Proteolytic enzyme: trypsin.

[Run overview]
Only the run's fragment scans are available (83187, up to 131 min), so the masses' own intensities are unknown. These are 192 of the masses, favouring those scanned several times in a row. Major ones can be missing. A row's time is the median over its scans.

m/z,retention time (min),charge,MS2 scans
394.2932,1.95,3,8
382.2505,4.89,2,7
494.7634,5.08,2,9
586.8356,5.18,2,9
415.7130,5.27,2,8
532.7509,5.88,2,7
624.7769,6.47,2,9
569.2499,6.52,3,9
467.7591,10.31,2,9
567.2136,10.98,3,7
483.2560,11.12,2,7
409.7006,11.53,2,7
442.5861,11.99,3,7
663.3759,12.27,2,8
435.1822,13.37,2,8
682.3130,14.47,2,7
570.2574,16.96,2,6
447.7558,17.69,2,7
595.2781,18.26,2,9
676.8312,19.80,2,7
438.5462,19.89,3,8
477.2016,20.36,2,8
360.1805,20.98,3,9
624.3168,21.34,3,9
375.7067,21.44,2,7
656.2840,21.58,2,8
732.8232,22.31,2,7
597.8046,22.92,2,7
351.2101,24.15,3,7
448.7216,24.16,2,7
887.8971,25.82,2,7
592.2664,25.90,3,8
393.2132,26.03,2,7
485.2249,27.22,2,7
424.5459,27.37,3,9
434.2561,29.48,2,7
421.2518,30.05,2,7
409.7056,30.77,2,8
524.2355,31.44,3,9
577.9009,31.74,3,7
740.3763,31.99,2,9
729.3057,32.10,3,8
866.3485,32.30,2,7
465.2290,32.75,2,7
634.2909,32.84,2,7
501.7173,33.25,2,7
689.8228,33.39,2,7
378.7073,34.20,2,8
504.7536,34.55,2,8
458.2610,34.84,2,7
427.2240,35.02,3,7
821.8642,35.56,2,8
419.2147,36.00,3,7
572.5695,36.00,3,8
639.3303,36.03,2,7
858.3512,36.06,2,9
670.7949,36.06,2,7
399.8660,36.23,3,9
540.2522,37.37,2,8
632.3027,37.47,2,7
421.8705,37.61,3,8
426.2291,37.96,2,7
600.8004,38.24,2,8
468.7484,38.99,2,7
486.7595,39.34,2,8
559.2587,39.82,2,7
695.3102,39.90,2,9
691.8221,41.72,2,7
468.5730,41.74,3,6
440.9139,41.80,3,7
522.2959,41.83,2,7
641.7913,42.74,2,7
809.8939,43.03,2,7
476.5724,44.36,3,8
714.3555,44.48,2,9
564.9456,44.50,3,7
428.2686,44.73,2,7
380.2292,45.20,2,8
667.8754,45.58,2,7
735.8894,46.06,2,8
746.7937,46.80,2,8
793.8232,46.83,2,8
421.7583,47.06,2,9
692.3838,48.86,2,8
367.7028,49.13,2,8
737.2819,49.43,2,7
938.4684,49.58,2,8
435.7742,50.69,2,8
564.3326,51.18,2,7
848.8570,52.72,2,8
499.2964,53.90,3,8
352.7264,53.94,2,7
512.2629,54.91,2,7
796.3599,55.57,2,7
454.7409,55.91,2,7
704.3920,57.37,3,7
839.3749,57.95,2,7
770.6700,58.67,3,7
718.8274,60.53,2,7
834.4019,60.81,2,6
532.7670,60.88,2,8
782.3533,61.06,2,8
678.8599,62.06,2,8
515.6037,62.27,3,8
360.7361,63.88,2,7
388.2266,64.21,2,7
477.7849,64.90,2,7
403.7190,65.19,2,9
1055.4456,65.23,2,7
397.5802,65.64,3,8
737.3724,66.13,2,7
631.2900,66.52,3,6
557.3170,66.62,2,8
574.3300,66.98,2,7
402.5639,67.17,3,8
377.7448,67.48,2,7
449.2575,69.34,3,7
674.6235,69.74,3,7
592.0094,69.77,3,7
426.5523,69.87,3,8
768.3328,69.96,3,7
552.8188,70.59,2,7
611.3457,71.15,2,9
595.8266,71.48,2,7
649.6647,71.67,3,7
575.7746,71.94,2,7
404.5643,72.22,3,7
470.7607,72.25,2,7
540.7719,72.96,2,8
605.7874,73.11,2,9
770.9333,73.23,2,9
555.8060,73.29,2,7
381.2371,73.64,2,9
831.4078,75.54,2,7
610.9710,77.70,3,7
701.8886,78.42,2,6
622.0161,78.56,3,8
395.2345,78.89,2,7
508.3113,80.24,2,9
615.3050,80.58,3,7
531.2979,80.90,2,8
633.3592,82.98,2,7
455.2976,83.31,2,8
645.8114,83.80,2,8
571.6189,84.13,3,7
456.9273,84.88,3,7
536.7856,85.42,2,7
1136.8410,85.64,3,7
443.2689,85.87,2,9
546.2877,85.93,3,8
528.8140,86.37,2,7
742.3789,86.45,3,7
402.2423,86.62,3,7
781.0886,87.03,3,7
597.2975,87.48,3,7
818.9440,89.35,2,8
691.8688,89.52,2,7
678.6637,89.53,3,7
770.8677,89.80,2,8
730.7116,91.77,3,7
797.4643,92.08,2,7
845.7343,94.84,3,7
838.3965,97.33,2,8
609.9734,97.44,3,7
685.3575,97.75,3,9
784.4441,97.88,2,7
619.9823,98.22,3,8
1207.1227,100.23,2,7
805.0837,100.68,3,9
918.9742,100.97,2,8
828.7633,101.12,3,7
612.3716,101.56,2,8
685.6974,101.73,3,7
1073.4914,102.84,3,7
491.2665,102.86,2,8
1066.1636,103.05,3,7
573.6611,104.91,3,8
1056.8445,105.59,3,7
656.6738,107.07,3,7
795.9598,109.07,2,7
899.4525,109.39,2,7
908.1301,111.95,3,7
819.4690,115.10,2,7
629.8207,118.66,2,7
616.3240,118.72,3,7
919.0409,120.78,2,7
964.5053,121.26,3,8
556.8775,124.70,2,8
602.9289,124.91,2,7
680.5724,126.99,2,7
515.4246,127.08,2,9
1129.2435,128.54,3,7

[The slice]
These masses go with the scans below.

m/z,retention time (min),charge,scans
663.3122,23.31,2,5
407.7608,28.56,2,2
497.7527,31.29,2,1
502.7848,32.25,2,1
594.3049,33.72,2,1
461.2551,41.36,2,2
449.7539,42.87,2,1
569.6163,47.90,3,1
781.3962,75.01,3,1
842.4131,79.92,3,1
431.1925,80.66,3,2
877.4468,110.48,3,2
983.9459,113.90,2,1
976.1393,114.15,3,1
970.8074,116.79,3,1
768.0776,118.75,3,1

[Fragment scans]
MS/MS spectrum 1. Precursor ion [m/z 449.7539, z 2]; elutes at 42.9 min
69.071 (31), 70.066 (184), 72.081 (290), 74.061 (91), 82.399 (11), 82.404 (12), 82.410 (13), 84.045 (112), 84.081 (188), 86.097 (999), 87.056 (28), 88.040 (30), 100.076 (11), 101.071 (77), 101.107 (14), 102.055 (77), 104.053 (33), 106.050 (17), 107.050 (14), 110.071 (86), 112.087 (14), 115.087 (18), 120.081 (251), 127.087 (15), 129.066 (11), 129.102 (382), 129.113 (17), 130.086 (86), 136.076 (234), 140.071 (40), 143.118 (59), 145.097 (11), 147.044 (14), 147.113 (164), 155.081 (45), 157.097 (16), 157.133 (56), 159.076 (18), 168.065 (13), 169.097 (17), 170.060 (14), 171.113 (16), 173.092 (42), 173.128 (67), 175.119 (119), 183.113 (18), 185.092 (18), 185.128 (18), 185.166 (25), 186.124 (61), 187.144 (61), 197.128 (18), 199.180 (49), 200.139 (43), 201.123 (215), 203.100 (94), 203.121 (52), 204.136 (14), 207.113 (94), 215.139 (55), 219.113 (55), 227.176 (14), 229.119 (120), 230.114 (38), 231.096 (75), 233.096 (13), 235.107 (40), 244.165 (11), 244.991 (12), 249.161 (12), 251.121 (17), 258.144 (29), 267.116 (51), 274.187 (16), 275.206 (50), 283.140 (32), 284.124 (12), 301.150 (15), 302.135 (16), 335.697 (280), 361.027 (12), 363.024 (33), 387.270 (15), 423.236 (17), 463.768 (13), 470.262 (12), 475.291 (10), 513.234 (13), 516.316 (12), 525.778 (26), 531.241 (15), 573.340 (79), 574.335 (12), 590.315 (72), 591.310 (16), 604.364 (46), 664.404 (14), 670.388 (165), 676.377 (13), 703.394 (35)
Call: VEPGELVR (80%)
Explained peaks: immonium P (70.066), immonium V (72.081), immonium E-H2O (84.045), immonium L/I (86.097), immonium E (102.055), immonium R-NH3 (112.087), immonium R (129.113), y1 (175.119), a2 (201.123), b2 (229.119), y2 (274.187), internal EPG (284.124), y6++ (335.697), y3 (387.270), y4 (516.316), y5 (573.340), y6 (670.388)

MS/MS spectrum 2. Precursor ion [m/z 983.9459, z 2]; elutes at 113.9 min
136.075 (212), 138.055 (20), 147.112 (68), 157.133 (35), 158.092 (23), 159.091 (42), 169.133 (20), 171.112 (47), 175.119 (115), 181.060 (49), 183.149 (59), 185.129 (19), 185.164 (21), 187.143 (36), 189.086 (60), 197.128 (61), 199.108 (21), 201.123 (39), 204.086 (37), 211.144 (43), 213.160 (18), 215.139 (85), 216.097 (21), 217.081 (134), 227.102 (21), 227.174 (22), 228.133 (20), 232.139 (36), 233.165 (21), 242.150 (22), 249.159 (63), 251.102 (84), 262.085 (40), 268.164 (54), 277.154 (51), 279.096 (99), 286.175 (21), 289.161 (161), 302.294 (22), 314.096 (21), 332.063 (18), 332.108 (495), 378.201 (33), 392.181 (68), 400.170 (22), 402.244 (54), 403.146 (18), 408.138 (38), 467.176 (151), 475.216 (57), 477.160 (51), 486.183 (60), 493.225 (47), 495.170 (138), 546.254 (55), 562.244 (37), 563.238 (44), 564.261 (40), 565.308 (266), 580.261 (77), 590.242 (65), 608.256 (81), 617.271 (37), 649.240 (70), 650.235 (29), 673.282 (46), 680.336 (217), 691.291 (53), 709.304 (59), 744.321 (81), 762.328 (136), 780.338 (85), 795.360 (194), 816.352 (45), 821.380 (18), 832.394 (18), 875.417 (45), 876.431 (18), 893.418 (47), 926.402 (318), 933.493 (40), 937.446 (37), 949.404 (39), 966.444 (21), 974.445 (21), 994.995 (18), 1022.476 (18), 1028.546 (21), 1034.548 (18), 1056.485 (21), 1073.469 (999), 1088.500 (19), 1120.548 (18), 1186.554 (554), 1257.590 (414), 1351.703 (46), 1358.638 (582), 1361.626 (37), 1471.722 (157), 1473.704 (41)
Call: unidentified

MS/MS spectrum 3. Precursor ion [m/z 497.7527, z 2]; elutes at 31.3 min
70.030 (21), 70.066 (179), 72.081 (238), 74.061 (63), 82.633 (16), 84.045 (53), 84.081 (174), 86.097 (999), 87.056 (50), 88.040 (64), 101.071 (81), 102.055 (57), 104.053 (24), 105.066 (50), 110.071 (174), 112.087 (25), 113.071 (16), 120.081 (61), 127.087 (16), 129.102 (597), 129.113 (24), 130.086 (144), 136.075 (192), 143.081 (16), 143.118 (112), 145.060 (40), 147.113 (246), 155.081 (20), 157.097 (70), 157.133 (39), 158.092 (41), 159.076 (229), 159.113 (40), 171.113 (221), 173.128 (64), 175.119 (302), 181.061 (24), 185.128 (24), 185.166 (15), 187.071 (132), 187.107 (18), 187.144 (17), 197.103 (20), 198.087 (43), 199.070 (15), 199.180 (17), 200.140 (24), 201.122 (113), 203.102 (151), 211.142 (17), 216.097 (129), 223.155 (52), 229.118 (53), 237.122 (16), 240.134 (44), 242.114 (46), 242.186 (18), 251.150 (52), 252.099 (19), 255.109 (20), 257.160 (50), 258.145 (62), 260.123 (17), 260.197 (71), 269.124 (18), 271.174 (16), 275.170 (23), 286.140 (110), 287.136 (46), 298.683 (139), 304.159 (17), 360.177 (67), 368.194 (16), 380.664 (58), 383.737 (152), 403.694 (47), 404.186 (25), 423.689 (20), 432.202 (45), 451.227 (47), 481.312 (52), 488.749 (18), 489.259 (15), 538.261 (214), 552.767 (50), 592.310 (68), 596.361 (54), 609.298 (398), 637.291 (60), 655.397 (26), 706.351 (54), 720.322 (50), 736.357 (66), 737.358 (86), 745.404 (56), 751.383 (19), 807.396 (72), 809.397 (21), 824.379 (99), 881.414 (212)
Call: LGSQASFER (99%)
Explained peaks: immonium E-H2O (84.045), immonium L/I (86.097), immonium Q (101.071), immonium E (102.055), immonium R-NH3 (112.087), immonium F (120.081), immonium R (129.113), a2 (143.118), y1-NH3 (158.092), b2 (171.113), y1 (175.119), b3-H2O (240.134), b3 (258.145), y2-NH3 (287.136), y2 (304.159), y6-H2O++ (360.177), b4-H2O (368.194), y7-H2O++ (403.694), y7-NH3++ (404.186), y8-H2O++ (432.202), y3 (451.227), prec-H2O++ (488.749), y4 (538.261), y5 (609.298), y6 (737.358), y8 (881.414)

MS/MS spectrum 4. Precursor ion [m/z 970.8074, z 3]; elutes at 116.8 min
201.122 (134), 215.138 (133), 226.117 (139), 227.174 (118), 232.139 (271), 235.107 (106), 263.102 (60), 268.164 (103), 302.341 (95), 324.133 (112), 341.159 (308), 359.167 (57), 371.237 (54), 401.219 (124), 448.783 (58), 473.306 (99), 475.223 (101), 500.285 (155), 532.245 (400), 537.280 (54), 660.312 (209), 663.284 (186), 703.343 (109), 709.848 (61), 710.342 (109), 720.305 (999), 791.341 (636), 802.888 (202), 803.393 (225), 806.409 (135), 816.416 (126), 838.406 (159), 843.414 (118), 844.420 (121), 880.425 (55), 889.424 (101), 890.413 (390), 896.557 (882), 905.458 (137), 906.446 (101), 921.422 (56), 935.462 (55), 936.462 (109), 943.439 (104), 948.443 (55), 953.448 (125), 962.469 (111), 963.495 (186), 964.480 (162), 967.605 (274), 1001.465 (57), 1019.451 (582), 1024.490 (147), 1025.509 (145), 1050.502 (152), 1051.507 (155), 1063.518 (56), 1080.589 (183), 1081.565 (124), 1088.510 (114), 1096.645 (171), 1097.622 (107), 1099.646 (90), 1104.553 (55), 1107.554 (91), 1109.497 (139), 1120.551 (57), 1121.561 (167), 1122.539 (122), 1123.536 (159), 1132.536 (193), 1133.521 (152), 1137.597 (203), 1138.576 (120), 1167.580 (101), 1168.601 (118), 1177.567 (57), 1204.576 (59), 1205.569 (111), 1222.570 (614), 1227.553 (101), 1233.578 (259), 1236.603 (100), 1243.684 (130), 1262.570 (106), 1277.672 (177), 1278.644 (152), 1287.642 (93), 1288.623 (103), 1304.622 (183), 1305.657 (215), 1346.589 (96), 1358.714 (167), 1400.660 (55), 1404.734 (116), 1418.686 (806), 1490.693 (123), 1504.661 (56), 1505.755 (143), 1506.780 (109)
Call: IPSYNQLFSGDPVWATLEVAGMGQDGR at M+2 (98%)
Explained peaks: y2 (232.139), internal WAT-H2O (341.159), internal WAT (359.167), y4 (475.223), y5 (532.245), y6 (663.284), b6 (703.343), y7 (720.305), y8 (791.341), b7 (816.416), y9 (890.413), y18-NH3++ (921.422), b8 (963.495), y10 (1019.451), b10 (1107.554), y11 (1132.536), b11 (1222.570), y12 (1233.578), y13 (1304.622), b13-H2O (1400.660), b13 (1418.686), y14 (1490.693)

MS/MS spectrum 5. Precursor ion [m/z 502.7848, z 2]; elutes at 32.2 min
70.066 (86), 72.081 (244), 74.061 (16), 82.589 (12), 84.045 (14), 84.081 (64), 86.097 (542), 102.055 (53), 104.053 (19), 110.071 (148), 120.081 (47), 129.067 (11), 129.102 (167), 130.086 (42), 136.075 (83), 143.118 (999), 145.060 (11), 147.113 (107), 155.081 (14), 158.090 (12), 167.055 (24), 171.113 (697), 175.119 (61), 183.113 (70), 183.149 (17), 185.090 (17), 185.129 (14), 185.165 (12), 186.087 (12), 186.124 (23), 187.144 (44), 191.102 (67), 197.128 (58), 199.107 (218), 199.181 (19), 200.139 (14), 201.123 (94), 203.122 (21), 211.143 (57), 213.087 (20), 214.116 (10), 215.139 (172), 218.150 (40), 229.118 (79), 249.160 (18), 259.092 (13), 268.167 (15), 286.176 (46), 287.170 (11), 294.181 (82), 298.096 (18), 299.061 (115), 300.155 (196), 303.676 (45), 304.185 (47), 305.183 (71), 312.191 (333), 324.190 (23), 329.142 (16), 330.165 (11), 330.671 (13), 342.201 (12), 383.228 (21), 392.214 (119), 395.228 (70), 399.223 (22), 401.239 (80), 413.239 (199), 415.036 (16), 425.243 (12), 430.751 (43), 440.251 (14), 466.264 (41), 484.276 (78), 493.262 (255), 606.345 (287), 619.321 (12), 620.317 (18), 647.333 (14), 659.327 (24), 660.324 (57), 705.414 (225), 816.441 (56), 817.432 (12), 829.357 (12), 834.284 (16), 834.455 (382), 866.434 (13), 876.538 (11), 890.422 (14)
Call: AVEVITSSAK (99%)
Explained peaks: immonium V (72.081), immonium T (74.061), immonium E-H2O (84.045), immonium K-NH3 (84.081), immonium L/I (86.097), immonium E (102.055), y1-H2O (129.102), y1-NH3 (130.086), a2 (143.118), y1 (147.113), b2 (171.113), internal IT-CO (187.144), internal IT-H2O (197.128), y2-H2O (200.139), y2-NH3 (201.123), internal IT (215.139), y2 (218.150), internal VE (229.118), y3-H2O (287.170), b3 (300.155), y6++ (303.676), y3 (305.183), internal EVI-H2O (324.190), internal EVI (342.201), y4 (392.214), b4 (399.223), internal VITS (401.239), y5 (493.262), y6 (606.345), y7 (705.414), y8-H2O (816.441), y8-NH3 (817.432), y8 (834.455)

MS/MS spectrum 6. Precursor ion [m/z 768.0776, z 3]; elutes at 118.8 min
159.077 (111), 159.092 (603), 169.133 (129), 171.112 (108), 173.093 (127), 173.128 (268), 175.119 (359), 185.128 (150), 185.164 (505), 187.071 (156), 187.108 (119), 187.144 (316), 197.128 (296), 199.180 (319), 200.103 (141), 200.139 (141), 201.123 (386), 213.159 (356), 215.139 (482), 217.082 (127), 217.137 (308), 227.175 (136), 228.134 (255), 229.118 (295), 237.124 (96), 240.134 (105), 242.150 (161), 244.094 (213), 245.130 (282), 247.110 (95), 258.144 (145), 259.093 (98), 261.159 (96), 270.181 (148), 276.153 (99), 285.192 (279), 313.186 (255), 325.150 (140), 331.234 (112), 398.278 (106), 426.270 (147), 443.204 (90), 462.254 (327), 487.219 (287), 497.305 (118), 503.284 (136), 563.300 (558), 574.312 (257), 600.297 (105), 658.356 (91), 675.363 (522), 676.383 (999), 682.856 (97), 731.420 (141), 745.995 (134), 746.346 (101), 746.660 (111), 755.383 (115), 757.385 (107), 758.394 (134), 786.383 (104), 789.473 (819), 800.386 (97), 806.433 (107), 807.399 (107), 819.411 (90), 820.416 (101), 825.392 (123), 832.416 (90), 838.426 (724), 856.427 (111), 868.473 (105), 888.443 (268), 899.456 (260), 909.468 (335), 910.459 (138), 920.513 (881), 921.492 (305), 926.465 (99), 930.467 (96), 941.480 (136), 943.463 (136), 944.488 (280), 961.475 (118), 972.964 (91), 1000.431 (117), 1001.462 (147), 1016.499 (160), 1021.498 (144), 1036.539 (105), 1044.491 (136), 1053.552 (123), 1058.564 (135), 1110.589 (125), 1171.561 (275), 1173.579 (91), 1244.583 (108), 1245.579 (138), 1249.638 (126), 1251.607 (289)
Call: AAGLLAEELNADTLMILTSVEK (99%)
Explained peaks: b3 (200.103), internal AGL (242.150), y2-H2O (258.144), y2 (276.153), a4 (285.192), b4 (313.186), a5 (398.278), b5 (426.270), y4 (462.254), b6 (497.305), y5 (563.300), y6 (676.383), b8 (755.383), y7 (789.473), b9 (868.473), y8 (920.513), y17-NH3++ (930.467), b11-NH3 (1036.539), b11 (1053.552), b13-H2O (1251.607)

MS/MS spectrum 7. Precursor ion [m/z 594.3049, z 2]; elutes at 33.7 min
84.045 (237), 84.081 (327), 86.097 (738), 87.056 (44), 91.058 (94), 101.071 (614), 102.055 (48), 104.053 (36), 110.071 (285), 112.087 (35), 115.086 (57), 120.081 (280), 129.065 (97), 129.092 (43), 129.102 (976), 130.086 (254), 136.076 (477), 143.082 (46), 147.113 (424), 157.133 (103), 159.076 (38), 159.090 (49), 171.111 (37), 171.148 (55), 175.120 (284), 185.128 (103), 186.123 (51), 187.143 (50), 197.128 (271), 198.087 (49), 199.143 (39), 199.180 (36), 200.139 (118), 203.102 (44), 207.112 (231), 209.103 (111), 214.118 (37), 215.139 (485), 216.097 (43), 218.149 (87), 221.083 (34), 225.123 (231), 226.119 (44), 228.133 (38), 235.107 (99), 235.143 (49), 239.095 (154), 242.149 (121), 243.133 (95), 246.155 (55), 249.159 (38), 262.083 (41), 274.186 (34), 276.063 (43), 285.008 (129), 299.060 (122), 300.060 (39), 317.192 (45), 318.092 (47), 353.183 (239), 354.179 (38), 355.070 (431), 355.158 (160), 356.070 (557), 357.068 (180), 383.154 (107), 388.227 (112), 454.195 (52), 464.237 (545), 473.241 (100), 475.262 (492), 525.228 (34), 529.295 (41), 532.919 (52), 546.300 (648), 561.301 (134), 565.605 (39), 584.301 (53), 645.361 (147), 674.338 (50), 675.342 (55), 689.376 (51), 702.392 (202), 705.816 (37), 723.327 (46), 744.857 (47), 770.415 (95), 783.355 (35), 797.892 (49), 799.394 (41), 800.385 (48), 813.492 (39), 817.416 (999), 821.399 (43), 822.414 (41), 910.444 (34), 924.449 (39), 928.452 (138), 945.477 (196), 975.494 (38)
Call: ELQN(+0.98)GVASAAAR (99%)
Explained peaks: immonium E-H2O (84.045), immonium L/I (86.097), immonium Q (101.071), a1 (102.055), immonium R-NH3 (112.087), y1 (175.120), internal AAA (214.118), a2 (215.139), b2-H2O (225.123), internal GVA (228.133), b2 (243.133), y2 (246.155), y3 (317.192), b3-H2O (353.183), y4 (388.227), y10-H2O++ (464.237), y10++ (473.241), y5 (475.262), b5-H2O (525.228), y6 (546.300), y7 (645.361), y8 (702.392), b8-NH3 (783.355), y9-H2O (799.394), b8 (800.385), y9 (817.416), b10-H2O (924.449), y10-NH3 (928.452), y10 (945.477)

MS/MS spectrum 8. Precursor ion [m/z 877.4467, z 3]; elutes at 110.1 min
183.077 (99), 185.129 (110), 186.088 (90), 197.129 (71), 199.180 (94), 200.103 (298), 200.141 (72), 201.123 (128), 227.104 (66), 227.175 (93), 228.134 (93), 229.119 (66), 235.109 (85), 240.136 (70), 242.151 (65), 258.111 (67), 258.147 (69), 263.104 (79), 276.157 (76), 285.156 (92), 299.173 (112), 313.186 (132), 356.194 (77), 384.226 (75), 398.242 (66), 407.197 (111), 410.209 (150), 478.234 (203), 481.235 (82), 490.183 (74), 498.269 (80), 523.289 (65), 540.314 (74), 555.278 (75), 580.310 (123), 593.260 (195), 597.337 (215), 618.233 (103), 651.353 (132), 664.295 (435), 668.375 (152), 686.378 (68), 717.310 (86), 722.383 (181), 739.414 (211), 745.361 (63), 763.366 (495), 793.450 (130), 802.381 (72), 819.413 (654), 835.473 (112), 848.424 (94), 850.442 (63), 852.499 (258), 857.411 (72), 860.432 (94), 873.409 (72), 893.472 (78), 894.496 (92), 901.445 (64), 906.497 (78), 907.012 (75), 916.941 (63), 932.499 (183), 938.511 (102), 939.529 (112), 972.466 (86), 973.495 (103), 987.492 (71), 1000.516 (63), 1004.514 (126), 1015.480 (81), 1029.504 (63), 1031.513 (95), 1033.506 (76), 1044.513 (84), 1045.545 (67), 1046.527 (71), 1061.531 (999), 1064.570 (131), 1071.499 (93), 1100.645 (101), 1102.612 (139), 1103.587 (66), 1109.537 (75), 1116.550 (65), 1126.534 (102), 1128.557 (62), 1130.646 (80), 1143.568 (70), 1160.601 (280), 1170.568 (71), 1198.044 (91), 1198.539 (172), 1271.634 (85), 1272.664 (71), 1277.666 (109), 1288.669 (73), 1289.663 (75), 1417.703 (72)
Call: AQIANVAAISASDEQVGQLVADAMEK at M+1 (99%)
Explained peaks: b2-NH3 (183.077), internal IA (185.129), internal AN (186.088), b2 (200.103), internal QV-CO (200.141), internal IS (201.123), internal QV (228.134), internal QI (242.151), internal EQ (258.111), y2-H2O (258.147), y2 (276.157), internal ANV (285.156), internal IAN (299.173), b3 (313.186), internal ANVA (356.194), b4 (384.226), internal IANV (398.242), y3 (407.197), y4 (478.234), b5 (498.269), b6-NH3 (580.310), y5 (593.260), b6 (597.337), b7-NH3 (651.353), y6 (664.295), b7 (668.375), b8-NH3 (722.383), b8 (739.414), y7-H2O (745.361), y7 (763.366), b9-NH3 (835.473), b9 (852.499), b10 (939.529), y19-H2O++ (972.466), y9-NH3 (987.492), y9 (1004.514), y10-NH3 (1044.513), y10 (1061.531), y11-NH3 (1143.568), y11 (1160.601), y12-NH3 (1271.634), y12 (1288.669), y12 isotope (1289.663), y13 (1417.703)

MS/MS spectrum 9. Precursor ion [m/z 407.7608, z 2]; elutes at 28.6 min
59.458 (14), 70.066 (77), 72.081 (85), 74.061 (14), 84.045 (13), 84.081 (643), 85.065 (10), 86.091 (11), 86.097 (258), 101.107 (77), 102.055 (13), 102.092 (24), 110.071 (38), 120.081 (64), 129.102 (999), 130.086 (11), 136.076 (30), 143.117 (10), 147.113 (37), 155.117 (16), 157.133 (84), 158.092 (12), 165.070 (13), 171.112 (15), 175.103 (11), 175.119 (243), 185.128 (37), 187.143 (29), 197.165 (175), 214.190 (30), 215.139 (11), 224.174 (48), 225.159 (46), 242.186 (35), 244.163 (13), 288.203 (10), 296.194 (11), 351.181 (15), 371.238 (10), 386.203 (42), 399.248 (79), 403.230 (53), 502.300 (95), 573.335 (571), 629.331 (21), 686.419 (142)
Call: KIAVLDR (90%)
Explained peaks: immonium V (72.081), immonium K-NH3 (84.081), immonium L/I (86.097), a1 (101.107), internal AV-CO (143.117), internal IA-CO (157.133), y1-NH3 (158.092), internal AV (171.112), y1 (175.119), internal IA (185.128), a2 (214.190), b2-H2O (224.174), b2-NH3 (225.159), b2 (242.186), b3-NH3 (296.194), y3-NH3 (386.203), prec-NH3++ (399.248), y3 (403.230), y4 (502.300), y5 (573.335), y6 (686.419)

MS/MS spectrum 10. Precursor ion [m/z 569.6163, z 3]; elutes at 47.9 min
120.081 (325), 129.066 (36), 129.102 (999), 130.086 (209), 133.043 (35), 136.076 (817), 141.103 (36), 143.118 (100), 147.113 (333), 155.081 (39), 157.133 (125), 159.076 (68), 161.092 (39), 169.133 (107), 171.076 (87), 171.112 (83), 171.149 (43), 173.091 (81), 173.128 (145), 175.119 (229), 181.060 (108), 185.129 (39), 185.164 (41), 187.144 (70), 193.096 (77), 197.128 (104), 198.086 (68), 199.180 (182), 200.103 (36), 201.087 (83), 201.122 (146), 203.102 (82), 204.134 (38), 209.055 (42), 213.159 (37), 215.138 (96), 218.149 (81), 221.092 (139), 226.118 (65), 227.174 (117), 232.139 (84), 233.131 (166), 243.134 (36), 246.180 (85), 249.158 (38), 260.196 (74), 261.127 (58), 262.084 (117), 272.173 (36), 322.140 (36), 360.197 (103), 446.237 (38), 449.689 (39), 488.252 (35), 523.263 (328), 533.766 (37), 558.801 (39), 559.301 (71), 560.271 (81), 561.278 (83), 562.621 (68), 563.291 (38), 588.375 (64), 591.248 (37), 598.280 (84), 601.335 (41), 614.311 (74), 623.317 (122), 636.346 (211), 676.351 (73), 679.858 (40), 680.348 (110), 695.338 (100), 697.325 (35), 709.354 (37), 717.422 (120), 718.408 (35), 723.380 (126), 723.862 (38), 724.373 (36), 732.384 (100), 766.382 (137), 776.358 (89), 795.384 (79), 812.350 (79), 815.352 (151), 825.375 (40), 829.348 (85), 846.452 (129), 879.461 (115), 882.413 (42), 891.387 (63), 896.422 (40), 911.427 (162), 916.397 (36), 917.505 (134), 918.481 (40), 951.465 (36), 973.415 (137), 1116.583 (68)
Call: NM(+15.99)SIEAQAEEVDKVK (99%)
Explained peaks: y1-H2O (129.102), y1-NH3 (130.086), y1 (147.113), b2-CH4SO (198.086), y2 (246.180), b2 (262.084), y10++ (558.801), y5 (588.375), b5 (591.248), b6-CH4SO (598.280), y11-H2O++ (614.311), y11++ (623.317), y12++ (679.858), y6 (717.422), y13++ (723.380), y7 (846.452), y8 (917.505), y10 (1116.583)

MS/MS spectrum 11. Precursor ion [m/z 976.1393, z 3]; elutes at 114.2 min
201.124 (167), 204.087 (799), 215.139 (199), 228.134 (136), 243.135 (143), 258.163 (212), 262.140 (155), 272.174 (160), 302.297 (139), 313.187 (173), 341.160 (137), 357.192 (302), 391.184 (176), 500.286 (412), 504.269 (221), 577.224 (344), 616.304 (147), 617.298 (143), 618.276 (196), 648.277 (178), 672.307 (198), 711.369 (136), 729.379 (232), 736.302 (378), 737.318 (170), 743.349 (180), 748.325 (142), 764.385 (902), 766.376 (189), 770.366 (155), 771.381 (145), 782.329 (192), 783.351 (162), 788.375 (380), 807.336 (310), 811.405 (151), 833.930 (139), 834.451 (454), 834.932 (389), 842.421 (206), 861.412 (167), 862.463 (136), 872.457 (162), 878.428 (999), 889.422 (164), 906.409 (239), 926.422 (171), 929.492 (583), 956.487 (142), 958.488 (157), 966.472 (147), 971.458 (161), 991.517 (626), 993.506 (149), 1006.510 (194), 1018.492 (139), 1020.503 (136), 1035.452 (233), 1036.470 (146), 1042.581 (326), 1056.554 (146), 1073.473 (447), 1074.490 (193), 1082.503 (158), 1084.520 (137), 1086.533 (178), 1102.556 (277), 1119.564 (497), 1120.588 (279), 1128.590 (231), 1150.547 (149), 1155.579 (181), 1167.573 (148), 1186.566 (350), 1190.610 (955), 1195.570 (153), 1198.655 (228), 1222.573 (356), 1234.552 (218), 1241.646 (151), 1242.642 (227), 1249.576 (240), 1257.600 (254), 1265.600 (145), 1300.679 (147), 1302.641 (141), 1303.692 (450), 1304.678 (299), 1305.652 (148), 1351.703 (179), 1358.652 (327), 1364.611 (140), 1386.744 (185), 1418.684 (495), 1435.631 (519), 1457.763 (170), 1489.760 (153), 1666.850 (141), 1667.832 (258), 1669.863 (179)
Call: IPSYNQLFSGDPVWATLEVAGM(+15.99)GQDGR at M+2 (75%)
Explained peaks: y7-CH4SO (672.307), y7 (736.302), y8 (807.336), y9 (906.409), y10 (1035.452), b11 (1222.573), y12 (1249.576), b13 (1418.684)

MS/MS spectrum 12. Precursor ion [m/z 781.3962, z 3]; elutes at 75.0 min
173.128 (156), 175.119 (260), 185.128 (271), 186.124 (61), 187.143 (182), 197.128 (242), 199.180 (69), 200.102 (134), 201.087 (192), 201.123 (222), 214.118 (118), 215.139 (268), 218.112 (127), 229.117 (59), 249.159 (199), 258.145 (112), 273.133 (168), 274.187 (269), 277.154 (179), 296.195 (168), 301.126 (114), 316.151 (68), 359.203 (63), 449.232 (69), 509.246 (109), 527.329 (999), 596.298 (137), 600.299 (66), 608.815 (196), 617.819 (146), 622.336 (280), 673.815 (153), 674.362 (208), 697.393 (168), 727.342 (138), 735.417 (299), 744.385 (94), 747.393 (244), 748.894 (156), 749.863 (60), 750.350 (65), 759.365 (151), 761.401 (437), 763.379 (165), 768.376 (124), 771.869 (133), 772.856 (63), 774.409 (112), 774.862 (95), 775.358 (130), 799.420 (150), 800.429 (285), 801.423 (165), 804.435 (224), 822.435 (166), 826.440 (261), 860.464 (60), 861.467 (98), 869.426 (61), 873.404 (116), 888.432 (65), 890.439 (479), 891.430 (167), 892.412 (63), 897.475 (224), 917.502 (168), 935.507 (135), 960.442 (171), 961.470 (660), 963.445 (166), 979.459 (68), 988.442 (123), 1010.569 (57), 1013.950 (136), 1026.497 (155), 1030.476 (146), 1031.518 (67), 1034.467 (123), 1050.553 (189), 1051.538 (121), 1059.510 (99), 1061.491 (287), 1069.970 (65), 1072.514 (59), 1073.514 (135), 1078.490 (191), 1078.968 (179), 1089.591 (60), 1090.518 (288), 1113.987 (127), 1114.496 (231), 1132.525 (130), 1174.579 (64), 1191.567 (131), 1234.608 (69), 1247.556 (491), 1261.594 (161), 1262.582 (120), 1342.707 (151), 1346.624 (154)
Call: VSHANILSIDTTEAESM(+15.99)PGVVR (99%)
Explained peaks: y1 (175.119), y2 (274.187), internal SID (316.151), b7-H2O++ (359.203), b5 (509.246), y5 (527.329), y11++ (596.298), b12-H2O++ (617.819), b6 (622.336), y6 (674.362), b7 (735.417), y7-NH3 (744.385), y7 (761.401), b8-H2O (804.435), b8 (822.435), y8-CH4SO (826.440), y8-NH3 (873.404), y8 (890.439), y9-CH4SO (897.475), b9-H2O (917.502), y9 (961.470), b20-NH3++ (1026.497), b10 (1050.553), y10-H2O (1072.514), y10-NH3 (1073.514), y10 (1090.518), y11 (1191.567)

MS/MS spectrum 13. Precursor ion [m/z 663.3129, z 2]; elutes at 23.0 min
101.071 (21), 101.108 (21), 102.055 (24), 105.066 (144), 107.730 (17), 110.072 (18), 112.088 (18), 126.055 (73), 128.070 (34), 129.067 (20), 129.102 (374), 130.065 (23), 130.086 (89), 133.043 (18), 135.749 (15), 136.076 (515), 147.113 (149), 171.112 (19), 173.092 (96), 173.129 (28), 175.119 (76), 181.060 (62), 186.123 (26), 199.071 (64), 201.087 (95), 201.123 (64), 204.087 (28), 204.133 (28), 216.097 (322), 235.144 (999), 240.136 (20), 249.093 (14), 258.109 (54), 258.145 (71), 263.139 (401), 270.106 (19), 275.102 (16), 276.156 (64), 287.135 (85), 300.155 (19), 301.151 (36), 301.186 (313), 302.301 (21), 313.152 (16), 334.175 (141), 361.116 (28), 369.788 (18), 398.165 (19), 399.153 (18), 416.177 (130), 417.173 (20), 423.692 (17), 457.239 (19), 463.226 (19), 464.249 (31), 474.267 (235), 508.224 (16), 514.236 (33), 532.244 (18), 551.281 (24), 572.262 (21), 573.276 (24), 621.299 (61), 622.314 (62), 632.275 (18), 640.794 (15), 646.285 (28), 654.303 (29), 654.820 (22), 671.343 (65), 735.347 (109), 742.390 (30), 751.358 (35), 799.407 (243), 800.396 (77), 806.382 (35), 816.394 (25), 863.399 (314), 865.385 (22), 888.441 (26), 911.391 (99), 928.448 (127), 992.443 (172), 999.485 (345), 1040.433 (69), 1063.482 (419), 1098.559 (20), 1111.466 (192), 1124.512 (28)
Call: YVAEGANM(+15.99)PTTR (99%)
Explained peaks: internal GA-CO (101.071), immonium E (102.055), immonium R-NH3 (112.088), internal GA (129.067), immonium Y (136.076), internal VA (171.112), internal AE-CO (173.092), y1 (175.119), internal AE (201.087), a2 (235.144), internal AEG (258.109), b2 (263.139), internal VAE (300.155), b3 (334.175), y8-NH3++ (423.692), y4-NH3 (457.239), b4 (463.226), y4 (474.267), y10++ (532.244), y5 (621.299), prec-H2O++ (654.303), y6-CH4SO (671.343), y6 (735.347), y8-CH4SO (799.407), y7 (806.382), y8 (863.399), y9-CH4SO (928.448), y9 (992.443), y10-CH4SO (999.485), y10 (1063.482), y11-CH4SO (1098.559)

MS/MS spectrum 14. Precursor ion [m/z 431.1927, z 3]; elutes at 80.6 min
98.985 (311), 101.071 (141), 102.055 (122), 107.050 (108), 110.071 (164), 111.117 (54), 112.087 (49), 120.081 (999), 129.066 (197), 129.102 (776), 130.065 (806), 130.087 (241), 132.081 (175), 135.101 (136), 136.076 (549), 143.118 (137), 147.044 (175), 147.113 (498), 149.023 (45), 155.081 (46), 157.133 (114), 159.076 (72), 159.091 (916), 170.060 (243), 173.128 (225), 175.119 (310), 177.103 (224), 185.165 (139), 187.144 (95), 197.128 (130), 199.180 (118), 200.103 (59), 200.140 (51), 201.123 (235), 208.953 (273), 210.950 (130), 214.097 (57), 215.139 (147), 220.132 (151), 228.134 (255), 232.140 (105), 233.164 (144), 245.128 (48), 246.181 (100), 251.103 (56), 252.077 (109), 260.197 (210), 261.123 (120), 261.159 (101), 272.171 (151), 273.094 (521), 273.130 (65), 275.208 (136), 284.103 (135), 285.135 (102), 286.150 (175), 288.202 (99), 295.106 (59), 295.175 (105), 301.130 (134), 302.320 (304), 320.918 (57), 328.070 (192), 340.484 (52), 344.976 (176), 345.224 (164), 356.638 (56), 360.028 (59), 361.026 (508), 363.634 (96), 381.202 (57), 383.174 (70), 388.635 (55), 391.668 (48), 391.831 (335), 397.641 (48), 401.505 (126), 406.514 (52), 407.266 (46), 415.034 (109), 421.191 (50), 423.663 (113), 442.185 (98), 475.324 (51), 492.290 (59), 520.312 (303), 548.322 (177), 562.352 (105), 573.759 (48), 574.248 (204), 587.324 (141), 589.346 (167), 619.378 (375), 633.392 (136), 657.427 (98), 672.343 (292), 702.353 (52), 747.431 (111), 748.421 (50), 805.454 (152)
Call: unknown

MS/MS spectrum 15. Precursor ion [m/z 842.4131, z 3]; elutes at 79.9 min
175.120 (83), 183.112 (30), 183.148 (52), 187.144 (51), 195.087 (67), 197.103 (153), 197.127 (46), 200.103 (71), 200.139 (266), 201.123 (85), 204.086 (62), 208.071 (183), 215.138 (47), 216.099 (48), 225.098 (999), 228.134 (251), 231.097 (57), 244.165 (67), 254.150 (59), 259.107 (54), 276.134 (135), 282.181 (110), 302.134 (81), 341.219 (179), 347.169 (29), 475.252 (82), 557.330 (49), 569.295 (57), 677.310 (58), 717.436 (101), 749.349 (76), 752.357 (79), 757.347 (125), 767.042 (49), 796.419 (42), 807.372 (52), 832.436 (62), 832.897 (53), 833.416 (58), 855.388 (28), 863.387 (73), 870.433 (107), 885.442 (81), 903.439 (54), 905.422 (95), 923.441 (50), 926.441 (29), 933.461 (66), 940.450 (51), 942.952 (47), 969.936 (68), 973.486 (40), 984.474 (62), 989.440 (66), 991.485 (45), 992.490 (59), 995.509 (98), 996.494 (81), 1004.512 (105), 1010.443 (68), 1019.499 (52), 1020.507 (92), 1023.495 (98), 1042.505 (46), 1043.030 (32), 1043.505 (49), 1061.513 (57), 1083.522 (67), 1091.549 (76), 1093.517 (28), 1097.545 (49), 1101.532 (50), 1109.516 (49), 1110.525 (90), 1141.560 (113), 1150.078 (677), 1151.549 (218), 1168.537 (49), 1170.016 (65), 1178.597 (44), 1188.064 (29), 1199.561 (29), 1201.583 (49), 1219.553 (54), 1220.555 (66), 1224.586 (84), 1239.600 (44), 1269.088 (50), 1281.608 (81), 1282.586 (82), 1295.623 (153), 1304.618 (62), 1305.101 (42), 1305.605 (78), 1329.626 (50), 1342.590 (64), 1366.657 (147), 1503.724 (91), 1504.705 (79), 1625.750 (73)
Call: SHPGVTVDVQHAANDYDTLLQSR at M+2 (99%)
Explained peaks: y1 (175.120), a2 (197.103), b2 (225.098), internal PGV (254.150), internal PGVTVD (569.295), y6 (717.436), y13++ (752.357), y21+++ (767.042), y14-H2O++ (807.372), y7 (832.436), y16++ (923.441), y8 (995.509), b10 (1020.507), y18++ (1023.495), y9-NH3 (1093.517), y20++ (1101.532), y9 (1110.525), y21-NH3++ (1141.560), y21++ (1150.078), y10 (1224.586), b13-H2O (1281.608), y11 (1295.623), y12 (1366.657), y13 (1503.724)

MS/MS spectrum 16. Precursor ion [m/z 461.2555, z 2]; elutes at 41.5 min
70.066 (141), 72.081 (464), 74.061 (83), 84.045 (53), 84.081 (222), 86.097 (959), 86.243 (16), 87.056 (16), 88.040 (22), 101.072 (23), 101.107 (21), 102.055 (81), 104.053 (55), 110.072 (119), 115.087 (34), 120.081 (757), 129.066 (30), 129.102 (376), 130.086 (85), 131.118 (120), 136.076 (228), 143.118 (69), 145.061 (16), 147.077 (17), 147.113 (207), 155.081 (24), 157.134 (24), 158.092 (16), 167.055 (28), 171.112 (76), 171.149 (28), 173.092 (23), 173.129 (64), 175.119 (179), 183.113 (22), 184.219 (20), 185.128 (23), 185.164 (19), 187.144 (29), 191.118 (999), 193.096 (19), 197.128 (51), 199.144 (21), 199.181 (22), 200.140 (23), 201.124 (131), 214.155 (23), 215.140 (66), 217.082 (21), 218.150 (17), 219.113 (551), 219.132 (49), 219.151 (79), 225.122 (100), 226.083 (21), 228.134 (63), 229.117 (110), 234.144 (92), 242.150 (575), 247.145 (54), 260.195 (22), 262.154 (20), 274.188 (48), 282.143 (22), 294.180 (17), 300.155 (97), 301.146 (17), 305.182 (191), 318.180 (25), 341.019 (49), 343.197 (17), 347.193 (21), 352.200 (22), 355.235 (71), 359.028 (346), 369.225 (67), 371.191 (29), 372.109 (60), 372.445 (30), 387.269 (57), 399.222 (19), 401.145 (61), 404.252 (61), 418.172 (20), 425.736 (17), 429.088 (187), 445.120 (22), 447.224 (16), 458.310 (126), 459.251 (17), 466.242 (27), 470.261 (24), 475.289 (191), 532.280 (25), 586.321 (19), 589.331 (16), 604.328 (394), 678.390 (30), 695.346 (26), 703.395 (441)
Call: AFVEAVASK (99%)
Explained peaks: immonium V (72.081), immonium E-H2O (84.045), immonium K-NH3 (84.081), immonium K (101.107), immonium E (102.055), immonium F (120.081), y1-H2O (129.102), y1-NH3 (130.086), internal AV-CO (143.118), y1 (147.113), internal AV (171.112), a2 (191.118), internal VE-CO (201.124), b2 (219.113), internal FV-CO (219.151), internal VE (229.117), y2 (234.144), internal AVA (242.150), internal FV (247.145), internal VEA-H2O (282.143), internal VEA (300.155), y3 (305.182), b3 (318.180), y7-H2O++ (343.197), y7++ (352.200), internal EAVA (371.191), internal VEAV (399.222), y4 (404.252), y8++ (425.736), b4 (447.224), y5 (475.289), y6-H2O (586.321), y6 (604.328), y7 (703.395)

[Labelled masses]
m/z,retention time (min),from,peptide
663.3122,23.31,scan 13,YVAEGANM(+15.99)PTTR
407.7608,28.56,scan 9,KIAVLDR
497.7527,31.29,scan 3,LGSQASFER
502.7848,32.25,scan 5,AVEVITSSAK
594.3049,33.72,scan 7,ELQN(+0.98)GVASAAAR
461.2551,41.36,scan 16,AFVEAVASK
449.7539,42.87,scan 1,VEPGELVR (uncertain)
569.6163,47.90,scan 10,NM(+15.99)SIEAQAEEVDKVK
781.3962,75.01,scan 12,VSHANILSIDTTEAESM(+15.99)PGVVR
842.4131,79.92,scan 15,SHPGVTVDVQHAANDYDTLLQSR at M+2
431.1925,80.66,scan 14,no label
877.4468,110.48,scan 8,AQIANVAAISASDEQVGQLVADAMEK at M+1
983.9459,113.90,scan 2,no label
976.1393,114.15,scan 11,IPSYNQLFSGDPVWATLEVAGM(+15.99)GQDGR at M+2 (uncertain)
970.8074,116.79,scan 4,IPSYNQLFSGDPVWATLEVAGMGQDGR at M+2
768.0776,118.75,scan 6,AAGLLAEELNADTLMILTSVEK